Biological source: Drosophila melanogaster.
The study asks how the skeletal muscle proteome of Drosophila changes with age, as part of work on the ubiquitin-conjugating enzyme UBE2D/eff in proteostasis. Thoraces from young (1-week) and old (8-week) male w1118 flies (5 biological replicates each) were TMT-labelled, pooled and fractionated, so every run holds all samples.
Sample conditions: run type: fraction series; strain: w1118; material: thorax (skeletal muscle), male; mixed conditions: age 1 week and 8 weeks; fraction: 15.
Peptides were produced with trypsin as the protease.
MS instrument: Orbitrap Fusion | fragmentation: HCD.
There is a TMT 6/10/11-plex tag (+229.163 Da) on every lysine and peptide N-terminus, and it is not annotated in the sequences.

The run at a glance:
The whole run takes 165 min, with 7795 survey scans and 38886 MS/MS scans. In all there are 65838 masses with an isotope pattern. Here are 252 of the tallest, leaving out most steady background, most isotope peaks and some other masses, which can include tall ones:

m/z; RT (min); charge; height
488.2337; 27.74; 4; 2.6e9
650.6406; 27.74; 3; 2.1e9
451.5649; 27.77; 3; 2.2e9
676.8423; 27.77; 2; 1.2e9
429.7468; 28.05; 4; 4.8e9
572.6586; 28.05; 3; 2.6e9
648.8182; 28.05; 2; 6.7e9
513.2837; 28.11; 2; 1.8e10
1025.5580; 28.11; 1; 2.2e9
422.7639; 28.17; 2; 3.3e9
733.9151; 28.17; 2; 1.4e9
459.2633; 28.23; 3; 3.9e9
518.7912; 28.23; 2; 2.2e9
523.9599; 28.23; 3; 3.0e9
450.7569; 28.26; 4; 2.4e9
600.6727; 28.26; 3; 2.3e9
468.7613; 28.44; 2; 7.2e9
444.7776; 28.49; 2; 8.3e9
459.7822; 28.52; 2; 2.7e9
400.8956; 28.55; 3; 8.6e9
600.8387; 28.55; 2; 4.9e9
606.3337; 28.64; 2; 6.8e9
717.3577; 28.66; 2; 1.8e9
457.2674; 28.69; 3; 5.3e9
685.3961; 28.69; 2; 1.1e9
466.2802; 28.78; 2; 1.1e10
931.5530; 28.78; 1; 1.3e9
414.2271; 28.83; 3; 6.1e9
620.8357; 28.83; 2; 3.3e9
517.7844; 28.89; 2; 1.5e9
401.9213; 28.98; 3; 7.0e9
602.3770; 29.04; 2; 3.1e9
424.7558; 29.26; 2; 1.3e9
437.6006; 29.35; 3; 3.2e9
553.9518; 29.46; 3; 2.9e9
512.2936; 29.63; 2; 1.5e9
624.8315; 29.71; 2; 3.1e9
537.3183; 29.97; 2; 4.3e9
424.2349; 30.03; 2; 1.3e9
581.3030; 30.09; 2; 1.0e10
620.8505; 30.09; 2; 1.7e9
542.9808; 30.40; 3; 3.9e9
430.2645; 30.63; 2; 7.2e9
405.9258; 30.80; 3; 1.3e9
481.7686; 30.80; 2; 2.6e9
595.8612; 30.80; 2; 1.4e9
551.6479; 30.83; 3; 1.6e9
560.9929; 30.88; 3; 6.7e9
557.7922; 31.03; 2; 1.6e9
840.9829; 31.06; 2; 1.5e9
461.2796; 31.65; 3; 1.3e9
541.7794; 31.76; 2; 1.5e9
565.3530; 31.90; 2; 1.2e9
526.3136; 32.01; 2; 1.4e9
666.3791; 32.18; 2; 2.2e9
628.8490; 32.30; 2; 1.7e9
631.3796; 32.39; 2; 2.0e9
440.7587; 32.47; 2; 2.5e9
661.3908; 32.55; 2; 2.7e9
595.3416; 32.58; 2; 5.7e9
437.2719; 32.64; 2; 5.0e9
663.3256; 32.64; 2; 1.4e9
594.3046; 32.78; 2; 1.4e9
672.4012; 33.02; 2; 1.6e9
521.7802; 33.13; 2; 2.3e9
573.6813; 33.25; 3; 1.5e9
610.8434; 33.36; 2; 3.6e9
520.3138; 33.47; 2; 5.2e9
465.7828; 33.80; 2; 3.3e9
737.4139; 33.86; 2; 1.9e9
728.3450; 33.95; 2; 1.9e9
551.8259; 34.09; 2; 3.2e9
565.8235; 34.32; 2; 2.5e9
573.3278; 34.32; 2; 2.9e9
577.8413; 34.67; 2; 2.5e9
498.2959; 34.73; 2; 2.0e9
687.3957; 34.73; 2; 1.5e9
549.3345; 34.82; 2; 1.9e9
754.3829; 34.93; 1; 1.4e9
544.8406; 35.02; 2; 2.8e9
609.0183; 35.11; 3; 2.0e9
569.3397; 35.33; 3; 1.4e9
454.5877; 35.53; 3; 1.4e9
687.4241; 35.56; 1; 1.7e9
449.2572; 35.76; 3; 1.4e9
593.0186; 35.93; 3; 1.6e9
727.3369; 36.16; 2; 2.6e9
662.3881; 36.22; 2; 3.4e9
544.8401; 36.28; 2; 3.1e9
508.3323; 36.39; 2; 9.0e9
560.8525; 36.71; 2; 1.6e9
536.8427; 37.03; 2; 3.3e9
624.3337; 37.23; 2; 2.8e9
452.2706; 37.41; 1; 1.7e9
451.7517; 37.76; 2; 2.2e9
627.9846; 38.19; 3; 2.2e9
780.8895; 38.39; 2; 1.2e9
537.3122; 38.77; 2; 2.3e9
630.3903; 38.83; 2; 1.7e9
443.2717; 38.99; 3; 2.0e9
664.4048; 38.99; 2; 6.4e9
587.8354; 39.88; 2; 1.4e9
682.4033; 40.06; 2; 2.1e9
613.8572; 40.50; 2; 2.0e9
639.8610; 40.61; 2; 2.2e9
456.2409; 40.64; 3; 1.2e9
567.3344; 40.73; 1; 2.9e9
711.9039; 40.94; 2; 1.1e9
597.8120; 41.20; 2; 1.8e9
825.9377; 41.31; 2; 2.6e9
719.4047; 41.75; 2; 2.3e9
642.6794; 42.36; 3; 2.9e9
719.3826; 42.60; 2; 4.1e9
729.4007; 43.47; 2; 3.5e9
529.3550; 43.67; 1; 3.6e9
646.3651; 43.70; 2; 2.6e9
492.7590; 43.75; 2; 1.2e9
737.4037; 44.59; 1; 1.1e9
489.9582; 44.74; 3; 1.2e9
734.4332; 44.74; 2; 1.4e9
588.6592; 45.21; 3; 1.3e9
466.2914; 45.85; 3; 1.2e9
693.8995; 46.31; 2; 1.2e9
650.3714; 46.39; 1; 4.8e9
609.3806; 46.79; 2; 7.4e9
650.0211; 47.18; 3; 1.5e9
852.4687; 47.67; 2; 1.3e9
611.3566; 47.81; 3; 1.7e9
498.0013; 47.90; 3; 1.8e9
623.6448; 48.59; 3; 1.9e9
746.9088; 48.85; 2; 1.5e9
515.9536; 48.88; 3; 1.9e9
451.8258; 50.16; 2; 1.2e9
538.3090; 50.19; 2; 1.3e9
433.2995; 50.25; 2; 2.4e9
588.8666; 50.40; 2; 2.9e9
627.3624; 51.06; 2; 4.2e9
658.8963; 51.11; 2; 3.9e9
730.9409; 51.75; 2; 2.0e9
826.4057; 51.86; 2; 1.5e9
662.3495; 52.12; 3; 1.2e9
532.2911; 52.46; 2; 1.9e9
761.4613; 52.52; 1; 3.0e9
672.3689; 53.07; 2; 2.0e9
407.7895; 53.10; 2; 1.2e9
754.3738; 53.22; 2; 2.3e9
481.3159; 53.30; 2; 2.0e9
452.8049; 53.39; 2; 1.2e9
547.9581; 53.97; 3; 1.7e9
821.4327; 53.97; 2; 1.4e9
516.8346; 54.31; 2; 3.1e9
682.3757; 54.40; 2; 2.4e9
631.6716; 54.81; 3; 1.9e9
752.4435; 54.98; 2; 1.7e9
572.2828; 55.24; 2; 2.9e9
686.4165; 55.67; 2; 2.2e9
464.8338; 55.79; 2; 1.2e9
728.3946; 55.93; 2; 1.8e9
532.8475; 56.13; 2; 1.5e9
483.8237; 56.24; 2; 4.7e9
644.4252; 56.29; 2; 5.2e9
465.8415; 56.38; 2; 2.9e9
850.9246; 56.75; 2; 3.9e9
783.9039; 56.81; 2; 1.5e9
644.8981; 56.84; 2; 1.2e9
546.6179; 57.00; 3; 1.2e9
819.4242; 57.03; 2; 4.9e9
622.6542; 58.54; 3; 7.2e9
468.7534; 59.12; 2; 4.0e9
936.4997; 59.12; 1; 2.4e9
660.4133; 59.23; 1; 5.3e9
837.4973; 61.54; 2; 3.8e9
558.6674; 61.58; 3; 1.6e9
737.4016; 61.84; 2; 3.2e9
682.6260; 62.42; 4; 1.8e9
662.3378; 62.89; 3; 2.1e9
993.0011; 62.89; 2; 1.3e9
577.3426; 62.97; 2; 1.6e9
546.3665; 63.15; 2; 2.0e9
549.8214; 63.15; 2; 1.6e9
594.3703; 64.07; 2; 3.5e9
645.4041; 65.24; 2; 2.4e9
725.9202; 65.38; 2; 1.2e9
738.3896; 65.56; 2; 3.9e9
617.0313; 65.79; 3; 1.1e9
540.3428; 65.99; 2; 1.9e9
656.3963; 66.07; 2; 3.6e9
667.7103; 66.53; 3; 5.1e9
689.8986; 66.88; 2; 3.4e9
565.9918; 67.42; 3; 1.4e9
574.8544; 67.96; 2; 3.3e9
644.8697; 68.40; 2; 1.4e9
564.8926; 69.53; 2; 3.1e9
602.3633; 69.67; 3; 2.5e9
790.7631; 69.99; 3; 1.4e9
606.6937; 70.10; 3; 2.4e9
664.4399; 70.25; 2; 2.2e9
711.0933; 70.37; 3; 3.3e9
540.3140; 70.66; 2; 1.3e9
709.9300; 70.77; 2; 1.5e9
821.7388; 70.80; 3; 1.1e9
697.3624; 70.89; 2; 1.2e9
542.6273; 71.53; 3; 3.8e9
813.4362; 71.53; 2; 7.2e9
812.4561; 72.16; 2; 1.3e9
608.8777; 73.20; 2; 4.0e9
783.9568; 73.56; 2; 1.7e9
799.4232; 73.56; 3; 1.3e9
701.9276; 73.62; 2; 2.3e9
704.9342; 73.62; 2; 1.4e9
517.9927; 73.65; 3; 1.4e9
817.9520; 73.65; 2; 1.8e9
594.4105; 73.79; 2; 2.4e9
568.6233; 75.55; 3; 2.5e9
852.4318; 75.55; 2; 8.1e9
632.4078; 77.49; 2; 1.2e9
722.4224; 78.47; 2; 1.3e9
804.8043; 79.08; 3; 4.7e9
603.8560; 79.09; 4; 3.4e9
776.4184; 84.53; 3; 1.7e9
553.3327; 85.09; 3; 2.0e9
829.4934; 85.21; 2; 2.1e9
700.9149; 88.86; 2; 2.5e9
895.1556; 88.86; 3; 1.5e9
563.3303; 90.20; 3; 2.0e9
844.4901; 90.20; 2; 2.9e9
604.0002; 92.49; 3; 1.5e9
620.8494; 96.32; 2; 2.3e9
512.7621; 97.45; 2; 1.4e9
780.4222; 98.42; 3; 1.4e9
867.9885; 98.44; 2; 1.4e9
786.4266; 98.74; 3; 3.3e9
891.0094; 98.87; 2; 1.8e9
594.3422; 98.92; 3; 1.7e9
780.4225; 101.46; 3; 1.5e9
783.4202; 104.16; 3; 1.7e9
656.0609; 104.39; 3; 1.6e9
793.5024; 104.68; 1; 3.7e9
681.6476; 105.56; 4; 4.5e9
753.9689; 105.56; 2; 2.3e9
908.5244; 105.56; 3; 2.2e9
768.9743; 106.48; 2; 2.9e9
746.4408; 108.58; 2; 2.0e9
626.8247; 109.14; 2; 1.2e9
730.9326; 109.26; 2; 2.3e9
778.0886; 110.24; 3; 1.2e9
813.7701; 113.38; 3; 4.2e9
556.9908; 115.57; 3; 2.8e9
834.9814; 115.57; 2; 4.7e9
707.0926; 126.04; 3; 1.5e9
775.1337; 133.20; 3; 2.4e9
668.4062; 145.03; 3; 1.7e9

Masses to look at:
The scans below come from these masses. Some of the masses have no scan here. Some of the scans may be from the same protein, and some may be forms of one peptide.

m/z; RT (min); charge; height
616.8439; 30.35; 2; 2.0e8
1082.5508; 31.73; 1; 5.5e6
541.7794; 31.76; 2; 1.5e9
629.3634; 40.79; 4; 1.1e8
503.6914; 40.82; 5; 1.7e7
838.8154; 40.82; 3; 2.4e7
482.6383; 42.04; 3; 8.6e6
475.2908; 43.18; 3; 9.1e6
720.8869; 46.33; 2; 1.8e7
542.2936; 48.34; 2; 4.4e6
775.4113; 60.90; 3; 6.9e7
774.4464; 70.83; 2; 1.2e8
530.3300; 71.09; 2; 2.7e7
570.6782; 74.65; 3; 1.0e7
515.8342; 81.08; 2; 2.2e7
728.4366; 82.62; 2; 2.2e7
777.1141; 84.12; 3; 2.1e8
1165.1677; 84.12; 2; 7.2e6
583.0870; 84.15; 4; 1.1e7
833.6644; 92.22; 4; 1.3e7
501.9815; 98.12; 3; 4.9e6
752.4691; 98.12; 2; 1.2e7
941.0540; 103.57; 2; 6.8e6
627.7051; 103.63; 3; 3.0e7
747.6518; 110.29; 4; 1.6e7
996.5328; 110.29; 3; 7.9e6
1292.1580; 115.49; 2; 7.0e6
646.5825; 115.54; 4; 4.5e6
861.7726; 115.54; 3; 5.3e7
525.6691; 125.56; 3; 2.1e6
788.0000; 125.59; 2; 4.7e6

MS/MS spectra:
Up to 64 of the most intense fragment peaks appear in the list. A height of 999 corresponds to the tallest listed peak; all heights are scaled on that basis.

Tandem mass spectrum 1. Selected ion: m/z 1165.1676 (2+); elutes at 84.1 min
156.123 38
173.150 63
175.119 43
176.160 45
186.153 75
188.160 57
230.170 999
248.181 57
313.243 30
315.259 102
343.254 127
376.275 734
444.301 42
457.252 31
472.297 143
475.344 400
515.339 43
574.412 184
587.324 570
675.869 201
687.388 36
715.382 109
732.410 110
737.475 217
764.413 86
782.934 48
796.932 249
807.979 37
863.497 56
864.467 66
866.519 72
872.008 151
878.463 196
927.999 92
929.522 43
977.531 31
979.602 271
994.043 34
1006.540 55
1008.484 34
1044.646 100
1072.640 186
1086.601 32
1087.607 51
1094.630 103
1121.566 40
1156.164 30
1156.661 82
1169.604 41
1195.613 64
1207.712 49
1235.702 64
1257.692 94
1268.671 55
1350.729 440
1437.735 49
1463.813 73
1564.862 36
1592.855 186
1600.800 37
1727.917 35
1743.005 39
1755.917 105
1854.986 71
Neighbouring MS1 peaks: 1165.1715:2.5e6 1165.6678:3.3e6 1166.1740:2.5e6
Top hit: LEDQKYDLEYVVK, probability 0.99
Source protein: a variant or close relative of Troponin I (wupA, P36188)
Ion assignments:
* 376.28 = y1 +K
* 475.34 = y2 +V
* 574.41 = y3 +V
* 737.48 = y4 +Y
* 866.52 = y5 +E
* 979.60 = y6 +L
* 1094.63 = y7 +D
* 1257.69 = y8 +Y
* 807.98 = y9++ +K
* 1743.01 = y10 +Q
* 872.01 = y10++
* 929.52 = y11++ +D
* 994.04 = y12++ +E
* 343.25 = b1 +L
* 472.30 = b2 +E
* 587.32 = b3 +D
* 715.38 = b4 +Q
* 1072.64 = b5 +K
* 1235.70 = b6 +Y
* 1350.73 = b7 +D
* 675.87 = b7++
* 1463.81 = b8 +L
* 732.41 = b8++
* 1592.86 = b9 +E
* 796.93 = b9++
* 1755.92 = b10 +Y
* 878.46 = b10++
* 1854.99 = b11 +V
* 928.00 = b11++
* 977.53 = b12++ +V
* 863.50 = y10-NH3++
* 315.26 = a1
* 444.30 = a2
* 687.39 = a4
* 1044.65 = a5
* 1207.71 = a6
* 1564.86 = a9
* 1727.92 = a10
* 1156.16 = precursor-H2O++
* 1156.66 = precursor-NH3++
* 764.41 = int(DQKY)
* 230.17 = intact tag

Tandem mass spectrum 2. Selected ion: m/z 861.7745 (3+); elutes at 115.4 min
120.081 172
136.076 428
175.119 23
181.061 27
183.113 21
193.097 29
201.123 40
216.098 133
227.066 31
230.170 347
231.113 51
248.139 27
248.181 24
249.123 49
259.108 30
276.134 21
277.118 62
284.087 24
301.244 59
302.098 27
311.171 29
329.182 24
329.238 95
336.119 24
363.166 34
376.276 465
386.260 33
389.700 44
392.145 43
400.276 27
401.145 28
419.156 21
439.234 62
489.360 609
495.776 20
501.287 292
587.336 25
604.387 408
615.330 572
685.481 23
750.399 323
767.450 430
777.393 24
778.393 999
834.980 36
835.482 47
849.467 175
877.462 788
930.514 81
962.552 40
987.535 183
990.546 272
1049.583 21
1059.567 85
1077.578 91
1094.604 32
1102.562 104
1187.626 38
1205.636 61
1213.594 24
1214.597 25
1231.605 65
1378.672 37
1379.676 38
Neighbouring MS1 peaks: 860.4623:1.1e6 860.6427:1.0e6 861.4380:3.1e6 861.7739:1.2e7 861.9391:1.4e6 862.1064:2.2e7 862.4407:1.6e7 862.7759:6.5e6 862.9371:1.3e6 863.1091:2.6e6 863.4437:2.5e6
Top hit: VGDNYVLSQFEDGYYDLK, probability 0.99
Source protein: alpha-glucosidase (CD98hc, A0A0B4KGE4)
Ion assignments:
* 376.28 = y1 +K
* 489.36 = y2 +L
* 604.39 = y3 +D
* 767.45 = y4 +Y
* 930.51 = y5 +Y
* 987.54 = y6 +G
* 1102.56 = y7 +D
* 1231.61 = y8 +E
* 1378.67 = y9 +F
* 329.24 = b1 +V
* 386.26 = b2 +G
* 501.29 = b3 +D
* 615.33 = b4 +N
* 778.39 = b5 +Y
* 877.46 = b6 +V
* 990.55 = b7 +L
* 1077.58 = b8 +S
* 1205.64 = b9 +Q
* 1213.59 = y8-H2O
* 1059.57 = b8-H2O
* 1187.63 = b9-H2O
* 301.24 = a1
* 587.34 = a4
* 750.40 = a5
* 849.47 = a6
* 962.55 = a7
* 1049.58 = a8
* 183.11 = int(LS-H2O)
* 201.12 = int(LS)
* 216.10 = int(SQ)
* 248.14 = int(QF-CO)
* 249.12 = int(FE-CO)
* 259.11 = int(FE-H2O)
* 276.13 = int(QF)
* 277.12 = int(FE)
* 284.09 = int(EDG-H2O)
* 302.10 = int(EDG)
* 311.17 = int(LSQ-H2O)
* 329.18 = int(LSQ)
* 336.12 = int(DGY)
* 363.17 = int(SQF)
* 392.15 = int(FED)
* 120.08 = imm F
* 136.08 = imm Y
* 230.17 = intact tag
* 1214.60 = y8-H2O iso1
* 1379.68 = y9 iso1

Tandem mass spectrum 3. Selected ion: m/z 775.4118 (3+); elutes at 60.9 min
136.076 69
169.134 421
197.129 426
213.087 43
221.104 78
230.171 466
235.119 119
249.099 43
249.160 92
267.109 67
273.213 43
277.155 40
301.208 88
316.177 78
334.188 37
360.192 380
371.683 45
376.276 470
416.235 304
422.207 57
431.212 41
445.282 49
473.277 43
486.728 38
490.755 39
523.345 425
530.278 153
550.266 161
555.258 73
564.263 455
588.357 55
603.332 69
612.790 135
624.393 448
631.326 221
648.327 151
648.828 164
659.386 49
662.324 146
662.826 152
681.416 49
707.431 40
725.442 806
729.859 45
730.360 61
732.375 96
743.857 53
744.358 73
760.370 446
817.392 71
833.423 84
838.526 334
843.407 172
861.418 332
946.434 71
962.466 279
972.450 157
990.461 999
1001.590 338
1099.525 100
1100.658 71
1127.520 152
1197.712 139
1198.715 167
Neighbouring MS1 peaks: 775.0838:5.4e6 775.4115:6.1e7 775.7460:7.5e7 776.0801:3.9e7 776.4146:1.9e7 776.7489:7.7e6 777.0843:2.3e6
Top hit: ADNTETEHPVYITTFK, probability 0.99
Source protein: Titin (sls, M9PEA0)
Ion assignments:
* 376.28 = y1 +K
* 523.35 = y2 +F
* 624.39 = y3 +T
* 725.44 = y4 +T
* 838.53 = y5 +I
* 1001.59 = y6 +Y
* 1100.66 = y7 +V
* 1197.71 = y8 +P
* 301.21 = b1 +A
* 416.24 = b2 +D
* 530.28 = b3 +N
* 631.33 = b4 +T
* 760.37 = b5 +E
* 861.42 = b6 +T
* 990.46 = b7 +E
* 1127.52 = b8 +H
* 564.26 = b8++
* 612.79 = b9++ +P
* 662.32 = b10++ +V
* 743.86 = b11++ +Y
* 707.43 = y4-H2O
* 843.41 = b6-H2O
* 972.45 = b7-H2O
* 555.26 = b8-H2O++
* 273.21 = a1
* 603.33 = a4
* 732.38 = a5
* 833.42 = a6
* 962.47 = a7
* 1099.53 = a8
* 169.13 = int(PV-CO)
* 197.13 = int(PV)
* 235.12 = int(HP)
* 249.10 = int(EH-H2O)
* 249.16 = int(YI-CO)
* 267.11 = int(EH)
* 277.16 = int(YI)
* 334.19 = int(HPV)
* 360.19 = int(PVY)
* 473.28 = int(PVYI)
* 136.08 = imm Y
* 230.17 = intact tag
* 662.83 = b10++ iso1
* 744.36 = b11++ iso1
* 1198.72 = y8 iso1

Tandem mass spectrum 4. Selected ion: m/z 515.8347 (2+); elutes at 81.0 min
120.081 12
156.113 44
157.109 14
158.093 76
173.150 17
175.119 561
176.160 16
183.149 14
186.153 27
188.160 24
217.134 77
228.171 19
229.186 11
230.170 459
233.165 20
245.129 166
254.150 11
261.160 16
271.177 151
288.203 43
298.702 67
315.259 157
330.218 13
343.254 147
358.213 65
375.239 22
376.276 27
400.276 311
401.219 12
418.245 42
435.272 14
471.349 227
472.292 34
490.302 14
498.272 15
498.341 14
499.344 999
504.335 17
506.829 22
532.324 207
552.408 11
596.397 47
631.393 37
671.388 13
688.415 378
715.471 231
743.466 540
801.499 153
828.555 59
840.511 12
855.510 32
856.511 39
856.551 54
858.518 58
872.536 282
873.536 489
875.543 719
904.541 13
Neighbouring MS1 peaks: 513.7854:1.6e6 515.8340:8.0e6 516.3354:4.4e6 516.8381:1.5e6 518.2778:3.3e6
Top hit: IGVPFIR, probability 0.99
Source protein: Luciferin 4-monooxygenase (Dmel\CG6178, Q9VCC6)
Ion assignments:
* 175.12 = y1 +R
* 288.20 = y2 +I
* 435.27 = y3 +F
* 532.32 = y4 +P
* 631.39 = y5 +V
* 688.42 = y6 +G
* 343.25 = b1 +I
* 400.28 = b2 +G
* 499.34 = b3 +V
* 596.40 = b4 +P
* 743.47 = b5 +F
* 856.55 = b6 +I
* 157.11 = y1-H2O
* 158.09 = y1-NH3
* 271.18 = y2-NH3
* 418.25 = y3-NH3
* 671.39 = y6-NH3
* 315.26 = a1
* 471.35 = a3
* 715.47 = a5
* 828.56 = a6
* 506.83 = precursor-H2O++
* 217.13 = int(PF-CO)
* 233.17 = int(FI-CO)
* 245.13 = int(PF)
* 254.15 = int(GVP)
* 261.16 = int(FI)
* 358.21 = int(PFI)
* 401.22 = int(GVPF)
* 120.08 = imm F
* 230.17 = intact tag

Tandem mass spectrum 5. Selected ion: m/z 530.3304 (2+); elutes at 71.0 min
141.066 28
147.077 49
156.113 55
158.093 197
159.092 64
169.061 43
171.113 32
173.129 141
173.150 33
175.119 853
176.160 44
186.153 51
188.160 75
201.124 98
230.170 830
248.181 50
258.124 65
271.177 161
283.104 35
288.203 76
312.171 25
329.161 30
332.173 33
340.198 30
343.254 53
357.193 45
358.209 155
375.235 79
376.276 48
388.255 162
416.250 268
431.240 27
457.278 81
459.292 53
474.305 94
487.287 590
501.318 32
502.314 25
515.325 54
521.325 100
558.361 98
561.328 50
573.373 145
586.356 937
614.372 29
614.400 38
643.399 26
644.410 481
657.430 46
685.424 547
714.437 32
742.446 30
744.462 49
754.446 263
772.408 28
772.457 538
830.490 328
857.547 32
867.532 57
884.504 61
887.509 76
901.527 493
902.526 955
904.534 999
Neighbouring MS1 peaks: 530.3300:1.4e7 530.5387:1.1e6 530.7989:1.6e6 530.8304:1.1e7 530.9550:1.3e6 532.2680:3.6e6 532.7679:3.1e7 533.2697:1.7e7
Top hit: WAVVSLR, probability 0.99
Source protein: UDP-glucose 4-epimerase (Gale, Q9W0P5)
Ion assignments:
* 175.12 = y1 +R
* 288.20 = y2 +L
* 375.24 = y3 +S
* 474.31 = y4 +V
* 573.37 = y5 +V
* 644.41 = y6 +A
* 416.25 = b1 +W
* 487.29 = b2 +A
* 586.36 = b3 +V
* 685.42 = b4 +V
* 772.46 = b5 +S
* 158.09 = y1-NH3
* 271.18 = y2-NH3
* 358.21 = y3-NH3
* 457.28 = y4-NH3
* 754.45 = b5-H2O
* 867.53 = b6-H2O
* 388.26 = a1
* 459.29 = a2
* 558.36 = a3
* 657.43 = a4
* 744.46 = a5
* 521.33 = precursor-H2O++
* 171.11 = int(AV)
* 173.13 = int(SL-CO)
* 201.12 = int(SL)
* 159.09 = imm W
* 230.17 = intact tag

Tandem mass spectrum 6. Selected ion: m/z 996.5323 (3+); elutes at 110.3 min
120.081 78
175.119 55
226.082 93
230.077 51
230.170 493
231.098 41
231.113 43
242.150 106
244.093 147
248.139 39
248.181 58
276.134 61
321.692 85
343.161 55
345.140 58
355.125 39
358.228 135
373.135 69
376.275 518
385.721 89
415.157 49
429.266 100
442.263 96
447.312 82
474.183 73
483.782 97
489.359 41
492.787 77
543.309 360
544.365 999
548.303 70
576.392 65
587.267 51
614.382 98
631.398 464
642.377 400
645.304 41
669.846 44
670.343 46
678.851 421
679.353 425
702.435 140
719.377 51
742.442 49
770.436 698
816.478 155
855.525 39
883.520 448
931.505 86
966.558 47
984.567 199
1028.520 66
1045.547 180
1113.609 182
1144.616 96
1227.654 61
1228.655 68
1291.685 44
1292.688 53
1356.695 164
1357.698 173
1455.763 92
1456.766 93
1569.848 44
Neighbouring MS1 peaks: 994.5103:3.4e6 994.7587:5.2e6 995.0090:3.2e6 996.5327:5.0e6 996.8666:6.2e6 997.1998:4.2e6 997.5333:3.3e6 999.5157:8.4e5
Top hit: QANVQLTENEVIQFVNDNASPAK, probability 0.99
Source protein: Luciferin 4-monooxygenase (Dmel\CG6178, Q9VCC6)
Ion assignments:
* 376.28 = y1 +K
* 447.31 = y2 +A
* 544.37 = y3 +P
* 631.40 = y4 +S
* 702.44 = y5 +A
* 816.48 = y6 +N
* 931.51 = y7 +D
* 1045.55 = y8 +N
* 1144.62 = y9 +V
* 1291.69 = y10 +F
* 358.23 = b1 +Q
* 429.27 = b2 +A
* 543.31 = b3 +N
* 642.38 = b4 +V
* 770.44 = b5 +Q
* 883.52 = b6 +L
* 984.57 = b7 +T
* 1113.61 = b8 +E
* 1227.65 = b9 +N
* 1356.70 = b10 +E
* 1455.76 = b11 +V
* 1028.52 = y8-NH3
* 966.56 = b7-H2O
* 614.38 = a4
* 742.44 = a5
* 855.53 = a6
* 226.08 = int(EN-H2O)
* 230.08 = int(ND)
* 231.10 = int(TE)
* 242.15 = int(QL)
* 244.09 = int(EN)
* 248.14 = int(QF-CO)
* 276.13 = int(QF)
* 343.16 = int(NEV)
* 345.14 = int(TEN)
* 355.13 = int(ENE-H2O)
* 373.14 = int(ENE)
* 415.16 = int(NDNA)
* 442.26 = int(VQLT)
* 474.18 = int(TENE)
* 120.08 = imm F
* 230.17 = intact tag
* 1228.66 = b9 iso1
* 1292.69 = y10 iso1
* 1357.70 = b10 iso1
* 1456.77 = b11 iso1

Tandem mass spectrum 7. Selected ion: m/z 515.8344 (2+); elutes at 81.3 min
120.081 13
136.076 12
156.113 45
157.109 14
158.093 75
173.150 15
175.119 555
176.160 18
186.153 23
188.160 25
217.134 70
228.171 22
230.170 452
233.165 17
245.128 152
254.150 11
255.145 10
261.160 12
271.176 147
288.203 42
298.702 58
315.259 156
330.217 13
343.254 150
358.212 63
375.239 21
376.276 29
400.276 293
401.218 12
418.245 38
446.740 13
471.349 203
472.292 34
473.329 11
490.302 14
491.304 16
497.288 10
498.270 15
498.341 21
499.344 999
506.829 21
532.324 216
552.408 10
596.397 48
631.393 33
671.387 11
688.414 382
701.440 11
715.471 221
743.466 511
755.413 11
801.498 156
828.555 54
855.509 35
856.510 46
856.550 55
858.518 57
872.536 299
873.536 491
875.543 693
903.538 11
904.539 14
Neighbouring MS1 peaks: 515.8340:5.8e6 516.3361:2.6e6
The same precursor as scan 4 and at about the same time. Shared peaks include scan 4's b4, b5, b6, y1, y2, y4, y5 and y6.
Top hit: IGVPFIR, probability 0.99
Source protein: Luciferin 4-monooxygenase (Dmel\CG6178, Q9VCC6)
Ion assignments:
* 175.12 = y1 +R
* 288.20 = y2 +I
* 532.32 = y4 +PF
* 631.39 = y5 +V
* 688.41 = y6 +G
* 343.25 = b1 +I
* 400.28 = b2 +G
* 499.34 = b3 +V
* 596.40 = b4 +P
* 743.47 = b5 +F
* 856.55 = b6 +I
* 157.11 = y1-H2O
* 158.09 = y1-NH3
* 271.18 = y2-NH3
* 418.25 = y3-NH3
* 671.39 = y6-NH3
* 315.26 = a1
* 471.35 = a3
* 715.47 = a5
* 828.56 = a6
* 506.83 = precursor-H2O++
* 217.13 = int(PF-CO)
* 233.17 = int(FI-CO)
* 245.13 = int(PF)
* 254.15 = int(GVP)
* 261.16 = int(FI)
* 358.21 = int(PFI)
* 401.22 = int(GVPF)
* 120.08 = imm F
* 230.17 = intact tag

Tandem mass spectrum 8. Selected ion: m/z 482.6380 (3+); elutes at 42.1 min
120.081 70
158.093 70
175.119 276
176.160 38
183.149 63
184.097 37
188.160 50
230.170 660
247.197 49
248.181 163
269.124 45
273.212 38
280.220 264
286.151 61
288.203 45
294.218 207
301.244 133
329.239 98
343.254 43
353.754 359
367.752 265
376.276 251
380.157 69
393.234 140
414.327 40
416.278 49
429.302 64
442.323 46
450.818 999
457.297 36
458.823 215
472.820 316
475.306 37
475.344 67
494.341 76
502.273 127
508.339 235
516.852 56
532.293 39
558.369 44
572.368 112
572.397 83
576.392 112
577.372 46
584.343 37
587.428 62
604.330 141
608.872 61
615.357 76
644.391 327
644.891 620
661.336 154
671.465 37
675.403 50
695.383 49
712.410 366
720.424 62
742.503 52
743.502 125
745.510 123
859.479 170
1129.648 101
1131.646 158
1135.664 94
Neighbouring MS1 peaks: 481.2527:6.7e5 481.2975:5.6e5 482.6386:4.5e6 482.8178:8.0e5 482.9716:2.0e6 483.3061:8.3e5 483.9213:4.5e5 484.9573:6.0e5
Top hit: KFPLAQQR, probability 0.99
Source protein: Nucleotide exchange factor Sil1 (Sil1, Q9VBV5)
Ion assignments:
* 175.12 = y1 +R
* 502.27 = y4 +AQQ
* 615.36 = y5 +L
* 712.41 = y6 +P
* 859.48 = y7 +F
* 587.43 = b1 +K
* 294.22 = b1++
* 367.75 = b2++ +F
* 416.28 = b3++ +P
* 472.82 = b4++ +L
* 508.34 = b5++ +A
* 572.37 = b6++ +Q
* 158.09 = y1-NH3
* 286.15 = y2-NH3
* 695.38 = y6-NH3
* 120.08 = imm F
* 230.17 = intact tag

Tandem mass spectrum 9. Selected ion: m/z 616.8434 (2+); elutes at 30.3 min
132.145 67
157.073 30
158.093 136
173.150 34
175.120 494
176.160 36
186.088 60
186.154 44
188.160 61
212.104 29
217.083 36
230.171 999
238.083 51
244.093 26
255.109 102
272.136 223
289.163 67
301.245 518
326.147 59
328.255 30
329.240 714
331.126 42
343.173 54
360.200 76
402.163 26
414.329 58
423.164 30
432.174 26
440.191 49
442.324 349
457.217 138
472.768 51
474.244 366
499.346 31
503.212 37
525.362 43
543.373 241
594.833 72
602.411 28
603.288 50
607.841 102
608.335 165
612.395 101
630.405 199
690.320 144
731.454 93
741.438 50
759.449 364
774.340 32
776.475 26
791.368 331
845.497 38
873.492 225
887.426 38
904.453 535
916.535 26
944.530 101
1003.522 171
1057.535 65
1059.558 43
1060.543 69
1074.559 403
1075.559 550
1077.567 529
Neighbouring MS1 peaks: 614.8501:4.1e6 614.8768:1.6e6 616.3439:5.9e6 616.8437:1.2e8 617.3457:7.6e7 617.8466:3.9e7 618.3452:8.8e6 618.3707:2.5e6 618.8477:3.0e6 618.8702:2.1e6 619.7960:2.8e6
Top hit: VITSENANR, probability 0.99
Source protein: Glutamate dehydrogenase, mitochondrial (Gdh, P54385)
Ion assignments:
* 175.12 = y1 +R
* 289.16 = y2 +N
* 360.20 = y3 +A
* 474.24 = y4 +N
* 603.29 = y5 +E
* 690.32 = y6 +S
* 791.37 = y7 +T
* 904.45 = y8 +I
* 329.24 = b1 +V
* 442.32 = b2 +I
* 543.37 = b3 +T
* 630.41 = b4 +S
* 759.45 = b5 +E
* 873.49 = b6 +N
* 944.53 = b7 +A
* 158.09 = y1-NH3
* 272.14 = y2-NH3
* 343.17 = y3-NH3
* 457.22 = y4-NH3
* 774.34 = y7-NH3
* 887.43 = y8-NH3
* 525.36 = b3-H2O
* 612.40 = b4-H2O
* 741.44 = b5-H2O
* 301.25 = a1
* 414.33 = a2
* 602.41 = a4
* 731.45 = a5
* 845.50 = a6
* 916.54 = a7
* 607.84 = precursor-H2O++
* 608.34 = precursor-NH3++
* 186.09 = int(NA)
* 217.08 = int(SE)
* 244.09 = int(EN)
* 331.13 = int(SEN)
* 402.16 = int(SENA)
* 432.17 = int(TSEN)
* 230.17 = intact tag

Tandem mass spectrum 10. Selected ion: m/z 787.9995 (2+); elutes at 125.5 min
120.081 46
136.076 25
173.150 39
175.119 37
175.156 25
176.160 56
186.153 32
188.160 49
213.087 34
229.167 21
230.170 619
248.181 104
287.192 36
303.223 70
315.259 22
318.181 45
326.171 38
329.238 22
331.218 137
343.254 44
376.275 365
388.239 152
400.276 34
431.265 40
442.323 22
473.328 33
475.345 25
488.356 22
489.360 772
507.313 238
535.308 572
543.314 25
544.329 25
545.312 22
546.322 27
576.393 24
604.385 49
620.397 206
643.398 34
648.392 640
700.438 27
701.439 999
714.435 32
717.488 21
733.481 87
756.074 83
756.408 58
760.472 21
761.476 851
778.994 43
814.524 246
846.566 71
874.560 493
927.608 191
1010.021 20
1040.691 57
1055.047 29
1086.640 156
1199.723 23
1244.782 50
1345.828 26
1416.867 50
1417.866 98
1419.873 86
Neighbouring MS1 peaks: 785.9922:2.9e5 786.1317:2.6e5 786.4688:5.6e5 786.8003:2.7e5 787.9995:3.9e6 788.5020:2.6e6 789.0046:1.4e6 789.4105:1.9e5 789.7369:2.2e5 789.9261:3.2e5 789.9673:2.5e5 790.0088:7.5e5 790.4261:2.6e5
Top hit: TGFILLPDLK, probability 0.99
Source protein: m7GpppX diphosphatase (Dcps, Q9VNH5)
Ion assignments:
* 376.28 = y1 +K
* 489.36 = y2 +L
* 604.39 = y3 +D
* 701.44 = y4 +P
* 814.52 = y5 +L
* 927.61 = y6 +L
* 1040.69 = y7 +I
* 1244.78 = y9 +GF
* 331.22 = b1 +T
* 388.24 = b2 +G
* 535.31 = b3 +F
* 648.39 = b4 +I
* 761.48 = b5 +L
* 874.56 = b6 +L
* 1086.64 = b8 +PD
* 1199.72 = b9 +L
* 303.22 = a1
* 507.31 = a3
* 620.40 = a4
* 733.48 = a5
* 846.57 = a6
* 778.99 = precursor-H2O++
* 213.09 = int(PD)
* 318.18 = int(GFI)
* 326.17 = int(LPD)
* 431.27 = int(GFIL)
* 120.08 = imm F
* 230.17 = intact tag

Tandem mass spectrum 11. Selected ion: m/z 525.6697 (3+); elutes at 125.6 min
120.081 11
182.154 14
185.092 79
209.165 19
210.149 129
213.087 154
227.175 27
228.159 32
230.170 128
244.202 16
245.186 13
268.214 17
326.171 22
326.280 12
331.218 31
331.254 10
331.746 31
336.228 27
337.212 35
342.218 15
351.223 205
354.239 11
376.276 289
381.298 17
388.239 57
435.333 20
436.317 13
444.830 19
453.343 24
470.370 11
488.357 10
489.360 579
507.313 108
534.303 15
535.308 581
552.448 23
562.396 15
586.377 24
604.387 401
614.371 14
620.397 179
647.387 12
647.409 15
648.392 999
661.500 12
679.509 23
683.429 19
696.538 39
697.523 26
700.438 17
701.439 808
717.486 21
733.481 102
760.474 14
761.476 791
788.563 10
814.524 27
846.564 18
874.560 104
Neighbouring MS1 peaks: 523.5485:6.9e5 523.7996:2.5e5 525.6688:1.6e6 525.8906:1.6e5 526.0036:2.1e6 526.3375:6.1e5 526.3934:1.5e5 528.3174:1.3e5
Same neutral mass as scan 10, in a different charge state and at about the same time. Recurring here: that scan's b4, b5, b6, y1, y2, y3, y4 and y5.
Top hit: TGFILLPDLK, probability 0.99
Source protein: m7GpppX diphosphatase (Dcps, Q9VNH5)
Ion assignments:
* 376.28 = y1 +K
* 489.36 = y2 +L
* 245.19 = y2++
* 604.39 = y3 +D
* 701.44 = y4 +P
* 351.22 = y4++
* 814.52 = y5 +L
* 331.22 = b1 +T
* 388.24 = b2 +G
* 535.31 = b3 +F
* 648.39 = b4 +I
* 761.48 = b5 +L
* 874.56 = b6 +L
* 586.38 = y3-H2O
* 683.43 = y4-H2O
* 342.22 = y4-H2O++
* 507.31 = a3
* 620.40 = a4
* 733.48 = a5
* 846.56 = a6
* 185.09 = int(PD-CO)
* 213.09 = int(PD)
* 227.18 = int(IL)
* 326.17 = int(LPD)
* 120.08 = imm F
* 230.17 = intact tag

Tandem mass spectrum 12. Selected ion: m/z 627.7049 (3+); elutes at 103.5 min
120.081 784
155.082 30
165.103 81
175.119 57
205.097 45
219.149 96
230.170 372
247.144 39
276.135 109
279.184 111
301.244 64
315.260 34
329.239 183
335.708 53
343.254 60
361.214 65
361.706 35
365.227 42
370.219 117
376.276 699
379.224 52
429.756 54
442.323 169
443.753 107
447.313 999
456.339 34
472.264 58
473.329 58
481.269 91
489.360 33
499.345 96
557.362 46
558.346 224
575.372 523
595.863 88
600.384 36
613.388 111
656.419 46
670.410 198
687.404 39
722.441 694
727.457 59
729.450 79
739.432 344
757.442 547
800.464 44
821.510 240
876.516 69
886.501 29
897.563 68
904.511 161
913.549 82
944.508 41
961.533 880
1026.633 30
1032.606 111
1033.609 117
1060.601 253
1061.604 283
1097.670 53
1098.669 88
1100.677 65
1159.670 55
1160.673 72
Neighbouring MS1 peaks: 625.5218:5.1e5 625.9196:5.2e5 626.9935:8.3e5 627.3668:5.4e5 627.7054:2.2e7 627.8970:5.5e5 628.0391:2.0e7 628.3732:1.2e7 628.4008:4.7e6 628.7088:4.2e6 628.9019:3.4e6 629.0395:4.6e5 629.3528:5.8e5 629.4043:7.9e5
Top hit: VIGNGSFGVVFQAK, probability 0.99
Source protein: Protein kinase shaggy (sgg, P18431)
Ion assignments:
* 376.28 = y1 +K
* 447.31 = y2 +A
* 575.37 = y3 +Q
* 722.44 = y4 +F
* 821.51 = y5 +V
* 329.24 = b1 +V
* 442.32 = b2 +I
* 499.35 = b3 +G
* 613.39 = b4 +N
* 670.41 = b5 +G
* 757.44 = b6 +S
* 904.51 = b7 +F
* 961.53 = b8 +G
* 1060.60 = b9 +V
* 1159.67 = b10 +V
* 557.36 = y3-H2O
* 558.35 = y3-NH3
* 739.43 = b6-H2O
* 886.50 = b7-H2O
* 944.51 = b8-NH3
* 301.24 = a1
* 729.45 = a6
* 876.52 = a7
* 1032.61 = a9
* 205.10 = int(FG)
* 219.15 = int(VF-CO)
* 247.14 = int(VF)
* 276.14 = int(FQ)
* 120.08 = imm F
* 230.17 = intact tag
* 1033.61 = a9 iso1
* 1061.60 = b9 iso1
* 1160.67 = b10 iso1
Probably co-isolated: LLAEAIGLAR (2+, m/z 628.40): y1 175.12, b2 456.34, y6 600.38, b4 656.42, b5 727.46, y8 800.46, b7 897.56, y9 913.55

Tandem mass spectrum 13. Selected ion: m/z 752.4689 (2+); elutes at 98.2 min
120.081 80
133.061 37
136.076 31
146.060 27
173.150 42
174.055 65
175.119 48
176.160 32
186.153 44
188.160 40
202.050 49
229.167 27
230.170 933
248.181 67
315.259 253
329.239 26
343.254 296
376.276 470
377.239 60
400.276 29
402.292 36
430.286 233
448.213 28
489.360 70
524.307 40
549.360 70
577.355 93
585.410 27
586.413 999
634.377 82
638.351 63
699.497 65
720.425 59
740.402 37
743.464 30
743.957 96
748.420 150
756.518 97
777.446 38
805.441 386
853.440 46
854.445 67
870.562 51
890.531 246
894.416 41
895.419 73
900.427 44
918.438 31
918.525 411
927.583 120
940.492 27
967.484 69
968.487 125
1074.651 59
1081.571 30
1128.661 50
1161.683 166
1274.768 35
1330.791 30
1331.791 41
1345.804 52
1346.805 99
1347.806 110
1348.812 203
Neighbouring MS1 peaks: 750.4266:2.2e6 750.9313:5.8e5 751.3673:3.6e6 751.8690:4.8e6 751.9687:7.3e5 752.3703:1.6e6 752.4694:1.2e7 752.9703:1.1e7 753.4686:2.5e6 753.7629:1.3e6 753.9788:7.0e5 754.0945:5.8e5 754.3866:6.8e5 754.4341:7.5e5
Top hit: ISFGNGLPLK, probability 0.99
Source protein: Uncharacterized protein, isoform A (anon-EST:fe2A9, Q59DP4)
Ion assignments:
* 376.28 = y1 +K
* 489.36 = y2 +L
* 586.41 = y3 +P
* 699.50 = y4 +L
* 756.52 = y5 +G
* 870.56 = y6 +N
* 927.58 = y7 +G
* 1074.65 = y8 +F
* 1161.68 = y9 +S
* 343.25 = b1 +I
* 430.29 = b2 +S
* 577.36 = b3 +F
* 634.38 = b4 +G
* 748.42 = b5 +N
* 805.44 = b6 +G
* 918.53 = b7 +L
* 1128.66 = b9 +PL
* 315.26 = a1
* 402.29 = a2
* 549.36 = a3
* 720.43 = a5
* 777.45 = a6
* 890.53 = a7
* 743.46 = precursor-H2O++
* 743.96 = precursor-NH3++
* 120.08 = imm F
* 230.17 = intact tag

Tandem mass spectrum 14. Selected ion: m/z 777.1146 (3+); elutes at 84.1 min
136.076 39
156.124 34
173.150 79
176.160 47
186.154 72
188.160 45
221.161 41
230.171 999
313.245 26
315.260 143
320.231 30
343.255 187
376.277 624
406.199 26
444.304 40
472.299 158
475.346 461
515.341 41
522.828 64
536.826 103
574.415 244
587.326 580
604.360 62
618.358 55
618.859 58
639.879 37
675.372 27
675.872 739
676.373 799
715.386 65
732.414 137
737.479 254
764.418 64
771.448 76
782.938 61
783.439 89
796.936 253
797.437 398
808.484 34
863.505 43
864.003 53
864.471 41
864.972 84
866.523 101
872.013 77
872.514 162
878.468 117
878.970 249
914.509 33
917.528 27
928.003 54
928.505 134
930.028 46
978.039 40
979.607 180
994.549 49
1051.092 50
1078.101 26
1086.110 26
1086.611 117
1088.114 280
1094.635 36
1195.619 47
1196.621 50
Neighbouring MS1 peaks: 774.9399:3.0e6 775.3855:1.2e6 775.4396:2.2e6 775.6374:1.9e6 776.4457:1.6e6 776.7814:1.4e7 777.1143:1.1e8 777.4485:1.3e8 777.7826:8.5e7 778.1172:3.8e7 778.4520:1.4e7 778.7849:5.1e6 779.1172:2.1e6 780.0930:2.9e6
The same neutral mass as scan 1, at another charge and at about the same time. Shared peaks include scan 1's y1, y2, y3, y4, y5, y6, y7 and y10++.
Top hit: LEDQKYDLEYVVK, probability 0.99
Source protein: a variant or close relative of Troponin I (wupA, P36188)
Ion assignments:
* 376.28 = y1 +K
* 475.35 = y2 +V
* 574.42 = y3 +V
* 737.48 = y4 +Y
* 866.52 = y5 +E
* 979.61 = y6 +L
* 1094.64 = y7 +D
* 872.01 = y10++ +QKY
* 343.26 = b1 +L
* 472.30 = b2 +E
* 587.33 = b3 +D
* 715.39 = b4 +Q
* 536.83 = b5++ +K
* 618.36 = b6++ +Y
* 675.87 = b7++ +D
* 732.41 = b8++ +L
* 796.94 = b9++ +E
* 878.47 = b10++ +Y
* 928.00 = b11++ +V
* 863.51 = y10-NH3++
* 315.26 = a1
* 444.30 = a2
* 771.45 = precursor-NH3+++
* 406.20 = int(LEY)
* 764.42 = int(DQKY)
* 136.08 = imm Y
* 230.17 = intact tag
* 618.86 = b6++ iso1
* 676.37 = b7++ iso1
* 797.44 = b9++ iso1
* 864.00 = y10-NH3++ iso1

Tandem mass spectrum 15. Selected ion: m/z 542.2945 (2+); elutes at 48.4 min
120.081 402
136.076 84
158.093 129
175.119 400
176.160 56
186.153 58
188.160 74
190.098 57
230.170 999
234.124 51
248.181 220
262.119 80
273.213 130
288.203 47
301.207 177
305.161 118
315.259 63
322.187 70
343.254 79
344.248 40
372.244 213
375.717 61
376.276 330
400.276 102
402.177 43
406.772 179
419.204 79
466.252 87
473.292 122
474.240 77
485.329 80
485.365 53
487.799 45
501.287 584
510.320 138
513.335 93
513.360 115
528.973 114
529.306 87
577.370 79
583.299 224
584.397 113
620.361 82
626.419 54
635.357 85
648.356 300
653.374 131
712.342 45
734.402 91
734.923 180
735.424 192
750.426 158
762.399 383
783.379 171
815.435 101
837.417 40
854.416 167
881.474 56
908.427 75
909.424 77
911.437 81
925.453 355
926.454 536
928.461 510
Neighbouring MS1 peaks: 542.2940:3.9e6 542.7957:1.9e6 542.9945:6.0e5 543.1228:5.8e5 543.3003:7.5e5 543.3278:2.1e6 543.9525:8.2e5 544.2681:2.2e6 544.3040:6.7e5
Top hit: AAEFNFR, probability 0.99
Source protein: Troponin I (wupA, P36188)
Ion assignments:
* 175.12 = y1 +R
* 322.19 = y2 +F
* 583.30 = y4 +FN
* 712.34 = y5 +E
* 783.38 = y6 +A
* 301.21 = b1 +A
* 372.24 = b2 +A
* 501.29 = b3 +E
* 648.36 = b4 +F
* 762.40 = b5 +N
* 158.09 = y1-NH3
* 305.16 = y2-NH3
* 419.20 = y3-NH3
* 273.21 = a1
* 344.25 = a2
* 473.29 = a3
* 620.36 = a4
* 734.40 = a5
* 120.08 = imm F
* 230.17 = intact tag

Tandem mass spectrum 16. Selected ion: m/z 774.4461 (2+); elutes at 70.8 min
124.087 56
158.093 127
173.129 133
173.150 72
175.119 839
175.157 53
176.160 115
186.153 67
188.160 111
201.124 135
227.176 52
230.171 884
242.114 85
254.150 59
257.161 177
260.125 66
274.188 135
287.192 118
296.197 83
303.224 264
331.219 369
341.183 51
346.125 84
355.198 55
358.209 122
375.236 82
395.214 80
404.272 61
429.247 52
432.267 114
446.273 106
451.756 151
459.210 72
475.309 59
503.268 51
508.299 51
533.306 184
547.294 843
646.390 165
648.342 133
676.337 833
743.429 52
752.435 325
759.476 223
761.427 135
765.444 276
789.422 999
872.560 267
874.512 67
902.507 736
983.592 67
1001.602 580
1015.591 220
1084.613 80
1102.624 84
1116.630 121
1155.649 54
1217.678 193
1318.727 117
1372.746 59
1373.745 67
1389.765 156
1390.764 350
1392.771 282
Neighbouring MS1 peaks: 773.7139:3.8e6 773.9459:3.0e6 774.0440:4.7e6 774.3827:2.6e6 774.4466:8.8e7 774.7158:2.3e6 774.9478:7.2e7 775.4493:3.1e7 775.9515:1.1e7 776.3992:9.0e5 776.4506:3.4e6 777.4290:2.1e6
Top hit: TTDEILLSATVR, probability 0.99
Source protein: Sorting nexin 6, isoform B (Snx6, M9NDI3)
Ion assignments:
* 175.12 = y1 +R
* 274.19 = y2 +V
* 375.24 = y3 +T
* 446.27 = y4 +A
* 533.31 = y5 +S
* 646.39 = y6 +L
* 759.48 = y7 +L
* 872.56 = y8 +I
* 1001.60 = y9 +E
* 1116.63 = y10 +D
* 1217.68 = y11 +T
* 331.22 = b1 +T
* 432.27 = b2 +T
* 547.29 = b3 +D
* 676.34 = b4 +E
* 789.42 = b5 +I
* 902.51 = b6 +L
* 1015.59 = b7 +L
* 1102.62 = b8 +S
* 158.09 = y1-NH3
* 257.16 = y2-NH3
* 358.21 = y3-NH3
* 429.25 = y4-NH3
* 983.59 = y9-H2O
* 1084.61 = b8-H2O
* 1155.65 = b9-H2O
* 303.22 = a1
* 404.27 = a2
* 648.34 = a4
* 761.43 = a5
* 874.51 = a6
* 765.44 = precursor-H2O++
* 173.13 = int(LS-CO)
* 201.12 = int(LS)
* 227.18 = int(IL)
* 242.11 = int(SAT-H2O)
* 260.13 = int(SAT)
* 346.13 = int(TDE)
* 459.21 = int(TDEI)
* 230.17 = intact tag

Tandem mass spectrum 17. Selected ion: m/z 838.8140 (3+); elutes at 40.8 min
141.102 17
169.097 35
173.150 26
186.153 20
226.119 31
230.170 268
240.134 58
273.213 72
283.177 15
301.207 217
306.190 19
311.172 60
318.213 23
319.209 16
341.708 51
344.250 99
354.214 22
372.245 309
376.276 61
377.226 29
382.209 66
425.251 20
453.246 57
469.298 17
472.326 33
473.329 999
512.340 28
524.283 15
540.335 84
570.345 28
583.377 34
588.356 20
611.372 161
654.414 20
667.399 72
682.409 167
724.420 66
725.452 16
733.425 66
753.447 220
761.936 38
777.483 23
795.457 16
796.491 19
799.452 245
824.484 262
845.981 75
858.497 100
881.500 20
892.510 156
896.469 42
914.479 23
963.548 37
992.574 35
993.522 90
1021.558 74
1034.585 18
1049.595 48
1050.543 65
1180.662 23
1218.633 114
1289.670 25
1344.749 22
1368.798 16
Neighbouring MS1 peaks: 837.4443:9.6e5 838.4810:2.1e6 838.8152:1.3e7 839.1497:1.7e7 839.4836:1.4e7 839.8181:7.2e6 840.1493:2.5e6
Top hit: AAPAAAAAPAGPPKDPNDPK, probability 0.99
Source protein: Troponin I (wupA, P36188)
Ion assignments:
* 376.28 = y1 +K
* 473.33 = y2 +P
* 588.36 = y3 +D
* 799.45 = y5 +PN
* 914.48 = y6 +D
* 1368.80 = y8 +PK
* 733.43 = y9++ +P
* 761.94 = y10++ +G
* 845.98 = y12++ +PA
* 881.50 = y13++ +A
* 301.21 = b1 +A
* 372.25 = b2 +A
* 469.30 = b3 +P
* 540.34 = b4 +A
* 611.37 = b5 +A
* 682.41 = b6 +A
* 753.45 = b7 +A
* 824.48 = b8 +A
* 992.57 = b10 +PA
* 1049.60 = b11 +G
* 858.50 = b15++
* 1021.56 = b18++ +PND
* 570.35 = y3-H2O
* 896.47 = y6-H2O
* 724.42 = y9-H2O++
* 273.21 = a1
* 344.25 = a2
* 512.34 = a4
* 583.38 = a5
* 654.41 = a6
* 725.45 = a7
* 796.49 = a8
* 141.10 = int(AP-CO)
* 169.10 = int(AP)
* 226.12 = int(PAG)
* 240.13 = int(APA)
* 311.17 = int(APAA)
* 382.21 = int(PAAAA)
* 453.25 = int(PAAAAA)
* 667.40 = int(PPKD)
* 777.48 = int(PAGPPK)
* 230.17 = intact tag

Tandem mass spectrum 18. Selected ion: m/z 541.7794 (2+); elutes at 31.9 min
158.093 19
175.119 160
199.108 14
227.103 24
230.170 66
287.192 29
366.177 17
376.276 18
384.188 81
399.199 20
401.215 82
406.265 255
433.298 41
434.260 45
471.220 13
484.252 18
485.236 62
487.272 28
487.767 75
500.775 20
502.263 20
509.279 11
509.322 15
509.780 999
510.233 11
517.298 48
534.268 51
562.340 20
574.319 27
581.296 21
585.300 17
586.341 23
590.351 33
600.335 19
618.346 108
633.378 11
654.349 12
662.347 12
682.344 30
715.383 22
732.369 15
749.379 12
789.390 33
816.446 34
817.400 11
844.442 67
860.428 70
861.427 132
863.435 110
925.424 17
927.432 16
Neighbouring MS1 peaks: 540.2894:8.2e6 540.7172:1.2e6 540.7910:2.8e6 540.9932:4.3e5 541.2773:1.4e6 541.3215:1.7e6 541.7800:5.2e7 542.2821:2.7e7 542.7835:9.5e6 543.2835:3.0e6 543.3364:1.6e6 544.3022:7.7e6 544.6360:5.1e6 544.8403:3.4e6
Top hit: GFM(+15.99)TPER, probability 0.98
Source protein: Troponin I (wupA, P36188)
Ion assignments:
* 175.12 = y1 +R
* 401.22 = y3 +PE
* 502.26 = y4 +T
* 287.19 = b1 +G
* 434.26 = b2 +F
* 581.30 = b3 +M(+15.99)
* 682.34 = b4 +T
* 158.09 = y1-NH3
* 384.19 = y3-NH3
* 484.25 = y4-H2O
* 485.24 = y4-NH3
* 585.30 = y5-CH4SO
* 732.37 = y6-CH4SO
* 517.30 = b3-CH4SO
* 618.35 = b4-CH4SO
* 844.44 = b6-CH4SO
* 406.27 = a2
* 654.35 = a4
* 509.78 = precursor-CH4SO++
* 230.17 = intact tag

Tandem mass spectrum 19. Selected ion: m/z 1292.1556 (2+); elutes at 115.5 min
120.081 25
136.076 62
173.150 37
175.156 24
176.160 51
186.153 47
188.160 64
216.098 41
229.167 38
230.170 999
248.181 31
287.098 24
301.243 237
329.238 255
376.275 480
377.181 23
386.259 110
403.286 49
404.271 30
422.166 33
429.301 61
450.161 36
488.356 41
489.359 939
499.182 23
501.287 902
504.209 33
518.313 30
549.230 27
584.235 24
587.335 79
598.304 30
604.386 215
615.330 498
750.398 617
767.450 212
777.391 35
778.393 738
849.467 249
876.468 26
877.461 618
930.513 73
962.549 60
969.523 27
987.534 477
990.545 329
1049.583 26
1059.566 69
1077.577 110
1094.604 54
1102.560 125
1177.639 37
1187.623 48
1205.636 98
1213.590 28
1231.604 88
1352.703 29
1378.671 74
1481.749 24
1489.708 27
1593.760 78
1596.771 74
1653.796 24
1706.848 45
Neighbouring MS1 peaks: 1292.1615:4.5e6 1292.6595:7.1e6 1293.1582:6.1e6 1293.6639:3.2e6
Same neutral mass as scan 2, in a different charge state and at about the same time. Recurring here: that scan's y2, y3, y4, y5, y6, y7, y8 and y9.
Top hit: VGDNYVLSQFEDGYYDLK, probability 0.99
Source protein: alpha-glucosidase (CD98hc, A0A0B4KGE4)
Ion assignments:
* 376.28 = y1 +K
* 489.36 = y2 +L
* 604.39 = y3 +D
* 767.45 = y4 +Y
* 930.51 = y5 +Y
* 987.53 = y6 +G
* 1102.56 = y7 +D
* 1231.60 = y8 +E
* 1378.67 = y9 +F
* 1593.76 = y11 +SQ
* 1706.85 = y12 +L
* 329.24 = b1 +V
* 386.26 = b2 +G
* 501.29 = b3 +D
* 615.33 = b4 +N
* 778.39 = b5 +Y
* 877.46 = b6 +V
* 990.55 = b7 +L
* 1077.58 = b8 +S
* 1205.64 = b9 +Q
* 1352.70 = b10 +F
* 1481.75 = b11 +E
* 1596.77 = b12 +D
* 1653.80 = b13 +G
* 969.52 = y6-H2O
* 1213.59 = y8-H2O
* 1489.71 = y10-NH3
* 598.30 = b4-NH3
* 1059.57 = b8-H2O
* 1187.62 = b9-H2O
* 301.24 = a1
* 587.34 = a4
* 750.40 = a5
* 849.47 = a6
* 962.55 = a7
* 1049.58 = a8
* 1177.64 = a9
* 216.10 = int(SQ)
* 287.10 = int(GDN)
* 377.18 = int(NYV)
* 450.16 = int(GDNY)
* 499.18 = int(DGYY)
* 120.08 = imm F
* 136.08 = imm Y
* 230.17 = intact tag

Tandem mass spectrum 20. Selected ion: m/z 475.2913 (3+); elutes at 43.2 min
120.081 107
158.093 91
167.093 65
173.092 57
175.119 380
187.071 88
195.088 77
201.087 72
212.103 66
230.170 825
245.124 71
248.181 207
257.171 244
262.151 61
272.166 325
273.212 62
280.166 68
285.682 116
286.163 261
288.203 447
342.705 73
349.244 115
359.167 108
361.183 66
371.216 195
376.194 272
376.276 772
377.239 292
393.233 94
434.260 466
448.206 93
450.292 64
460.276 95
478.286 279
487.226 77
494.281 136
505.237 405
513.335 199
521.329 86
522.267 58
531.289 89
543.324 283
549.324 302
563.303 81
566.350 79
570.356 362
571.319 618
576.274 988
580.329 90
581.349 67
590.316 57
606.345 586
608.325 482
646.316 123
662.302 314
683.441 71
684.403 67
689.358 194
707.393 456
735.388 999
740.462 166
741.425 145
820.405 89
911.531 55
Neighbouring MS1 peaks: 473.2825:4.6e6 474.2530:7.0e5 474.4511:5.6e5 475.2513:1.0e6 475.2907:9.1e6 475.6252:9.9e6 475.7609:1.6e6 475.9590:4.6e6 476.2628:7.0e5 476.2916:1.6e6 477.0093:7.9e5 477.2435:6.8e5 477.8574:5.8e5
Top hit: FGHLGLGHK, probability 0.99
Source protein: RH09889p (CG3862, A9UND2)
Ion assignments:
* 376.28 = y1 +K
* 513.34 = y2 +H
* 257.17 = y2++
* 570.36 = y3 +G
* 285.68 = y3++
* 683.44 = y4 +L
* 740.46 = y5 +G
* 377.24 = b1 +F
* 434.26 = b2 +G
* 571.32 = b3 +H
* 286.16 = b3++
* 684.40 = b4 +L
* 342.71 = b4++
* 741.43 = b5 +G
* 371.22 = b5++
* 911.53 = b7 +LG
* 349.24 = a1
* 543.32 = a3
* 120.08 = imm F
* 230.17 = intact tag

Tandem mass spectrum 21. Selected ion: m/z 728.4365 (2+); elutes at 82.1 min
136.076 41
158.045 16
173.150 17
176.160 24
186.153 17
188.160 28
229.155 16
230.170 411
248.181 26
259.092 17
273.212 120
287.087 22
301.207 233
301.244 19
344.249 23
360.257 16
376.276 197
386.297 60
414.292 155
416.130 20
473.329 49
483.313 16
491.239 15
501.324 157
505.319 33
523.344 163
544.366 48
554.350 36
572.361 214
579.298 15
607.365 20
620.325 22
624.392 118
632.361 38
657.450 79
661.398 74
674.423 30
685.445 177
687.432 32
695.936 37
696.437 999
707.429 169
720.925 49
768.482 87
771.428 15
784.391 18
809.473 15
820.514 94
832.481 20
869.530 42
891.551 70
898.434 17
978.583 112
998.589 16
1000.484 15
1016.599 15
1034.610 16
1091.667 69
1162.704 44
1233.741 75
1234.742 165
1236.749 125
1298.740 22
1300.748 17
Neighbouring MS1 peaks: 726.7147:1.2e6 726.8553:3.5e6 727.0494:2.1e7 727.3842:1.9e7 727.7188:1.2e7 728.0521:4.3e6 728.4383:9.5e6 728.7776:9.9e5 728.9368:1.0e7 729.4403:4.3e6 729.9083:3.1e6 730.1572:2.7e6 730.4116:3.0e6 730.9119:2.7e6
Top hit: ALSALM(+15.99)TFK, probability 0.99
Source protein: Glutamate dehydrogenase, mitochondrial (Gdh, P54385)
Ion assignments:
* 376.28 = y1 +K
* 523.34 = y2 +F
* 624.39 = y3 +T
* 771.43 = y4 +M(+15.99)
* 301.21 = b1 +A
* 414.29 = b2 +L
* 501.32 = b3 +S
* 572.36 = b4 +A
* 685.45 = b5 +L
* 832.48 = b6 +M(+15.99)
* 607.37 = y3-NH3
* 707.43 = y4-CH4SO
* 820.51 = y5-CH4SO
* 891.55 = y6-CH4SO
* 978.58 = y7-CH4SO
* 1091.67 = y8-CH4SO
* 483.31 = b3-H2O
* 554.35 = b4-H2O
* 768.48 = b6-CH4SO
* 869.53 = b7-CH4SO
* 1016.60 = b8-CH4SO
* 273.21 = a1
* 386.30 = a2
* 473.33 = a3
* 544.37 = a4
* 657.45 = a5
* 696.44 = precursor-CH4SO++
* 230.17 = intact tag

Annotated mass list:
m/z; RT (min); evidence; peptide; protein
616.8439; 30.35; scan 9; VITSENANR; Gdh
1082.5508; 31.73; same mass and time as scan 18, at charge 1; GFM(+15.99)TPER; wupA
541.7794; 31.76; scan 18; GFM(+15.99)TPER; wupA
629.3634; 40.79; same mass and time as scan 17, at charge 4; AAPAAAAAPAGPPKDPNDPK; wupA
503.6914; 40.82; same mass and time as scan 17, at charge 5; AAPAAAAAPAGPPKDPNDPK; wupA
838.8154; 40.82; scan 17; AAPAAAAAPAGPPKDPNDPK; wupA
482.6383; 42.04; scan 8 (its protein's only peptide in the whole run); KFPLAQQR; Sil1 (rests on one peptide)
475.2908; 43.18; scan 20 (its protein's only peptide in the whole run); FGHLGLGHK; RH09889p (A9UND2) (rests on one peptide)
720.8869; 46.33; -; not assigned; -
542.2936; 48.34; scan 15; AAEFNFR; wupA
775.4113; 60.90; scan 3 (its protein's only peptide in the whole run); ADNTETEHPVYITTFK; sls (rests on one peptide)
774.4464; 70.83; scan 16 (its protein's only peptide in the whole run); TTDEILLSATVR; Snx6 (rests on one peptide)
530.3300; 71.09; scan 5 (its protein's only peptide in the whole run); WAVVSLR; Gale (rests on one peptide)
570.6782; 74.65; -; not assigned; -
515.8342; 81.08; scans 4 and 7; IGVPFIR; Luciferin 4-monooxygenase (Q9VCC6)
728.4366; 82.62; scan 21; ALSALM(+15.99)TFK; Gdh
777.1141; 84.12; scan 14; LEDQKYDLEYVVK; a variant or close relative of wupA
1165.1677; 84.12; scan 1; LEDQKYDLEYVVK; a variant or close relative of wupA
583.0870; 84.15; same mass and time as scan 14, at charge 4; LEDQKYDLEYVVK; a variant or close relative of wupA
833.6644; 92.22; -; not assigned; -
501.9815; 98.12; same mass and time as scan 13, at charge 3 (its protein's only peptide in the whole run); ISFGNGLPLK; anon-EST:fe2A9 (rests on one peptide)
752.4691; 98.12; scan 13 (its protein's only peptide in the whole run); ISFGNGLPLK; anon-EST:fe2A9 (rests on one peptide)
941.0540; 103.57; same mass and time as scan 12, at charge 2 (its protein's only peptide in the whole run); VIGNGSFGVVFQAK; sgg (rests on one peptide)
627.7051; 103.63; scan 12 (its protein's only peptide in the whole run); VIGNGSFGVVFQAK; sgg (rests on one peptide)
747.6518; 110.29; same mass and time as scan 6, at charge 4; QANVQLTENEVIQFVNDNASPAK; Luciferin 4-monooxygenase (Q9VCC6)
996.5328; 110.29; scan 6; QANVQLTENEVIQFVNDNASPAK; Luciferin 4-monooxygenase (Q9VCC6)
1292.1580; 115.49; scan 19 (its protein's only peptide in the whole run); VGDNYVLSQFEDGYYDLK; CD98hc (rests on one peptide)
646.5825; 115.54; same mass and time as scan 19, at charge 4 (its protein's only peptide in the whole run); VGDNYVLSQFEDGYYDLK; CD98hc (rests on one peptide)
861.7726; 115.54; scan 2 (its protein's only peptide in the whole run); VGDNYVLSQFEDGYYDLK; CD98hc (rests on one peptide)
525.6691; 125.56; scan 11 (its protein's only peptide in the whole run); TGFILLPDLK; Dcps (rests on one peptide)
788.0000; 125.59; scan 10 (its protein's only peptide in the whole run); TGFILLPDLK; Dcps (rests on one peptide)

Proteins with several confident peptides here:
- Scans 1, 14, 15, 17 and 18: 4 peptides of Troponin I (wupA, P36188) or of its close relatives.
- Scans 4, 6 and 7: 2 peptides of Luciferin 4-monooxygenase (Dmel\CG6178, Q9VCC6). These scans cover residues 330-336 and 486-508 of its 544 residues.
- Scans 9 and 21: 2 peptides of Glutamate dehydrogenase, mitochondrial (Gdh, P54385). These scans cover residues 154-162 and 379-387 of its 562 residues.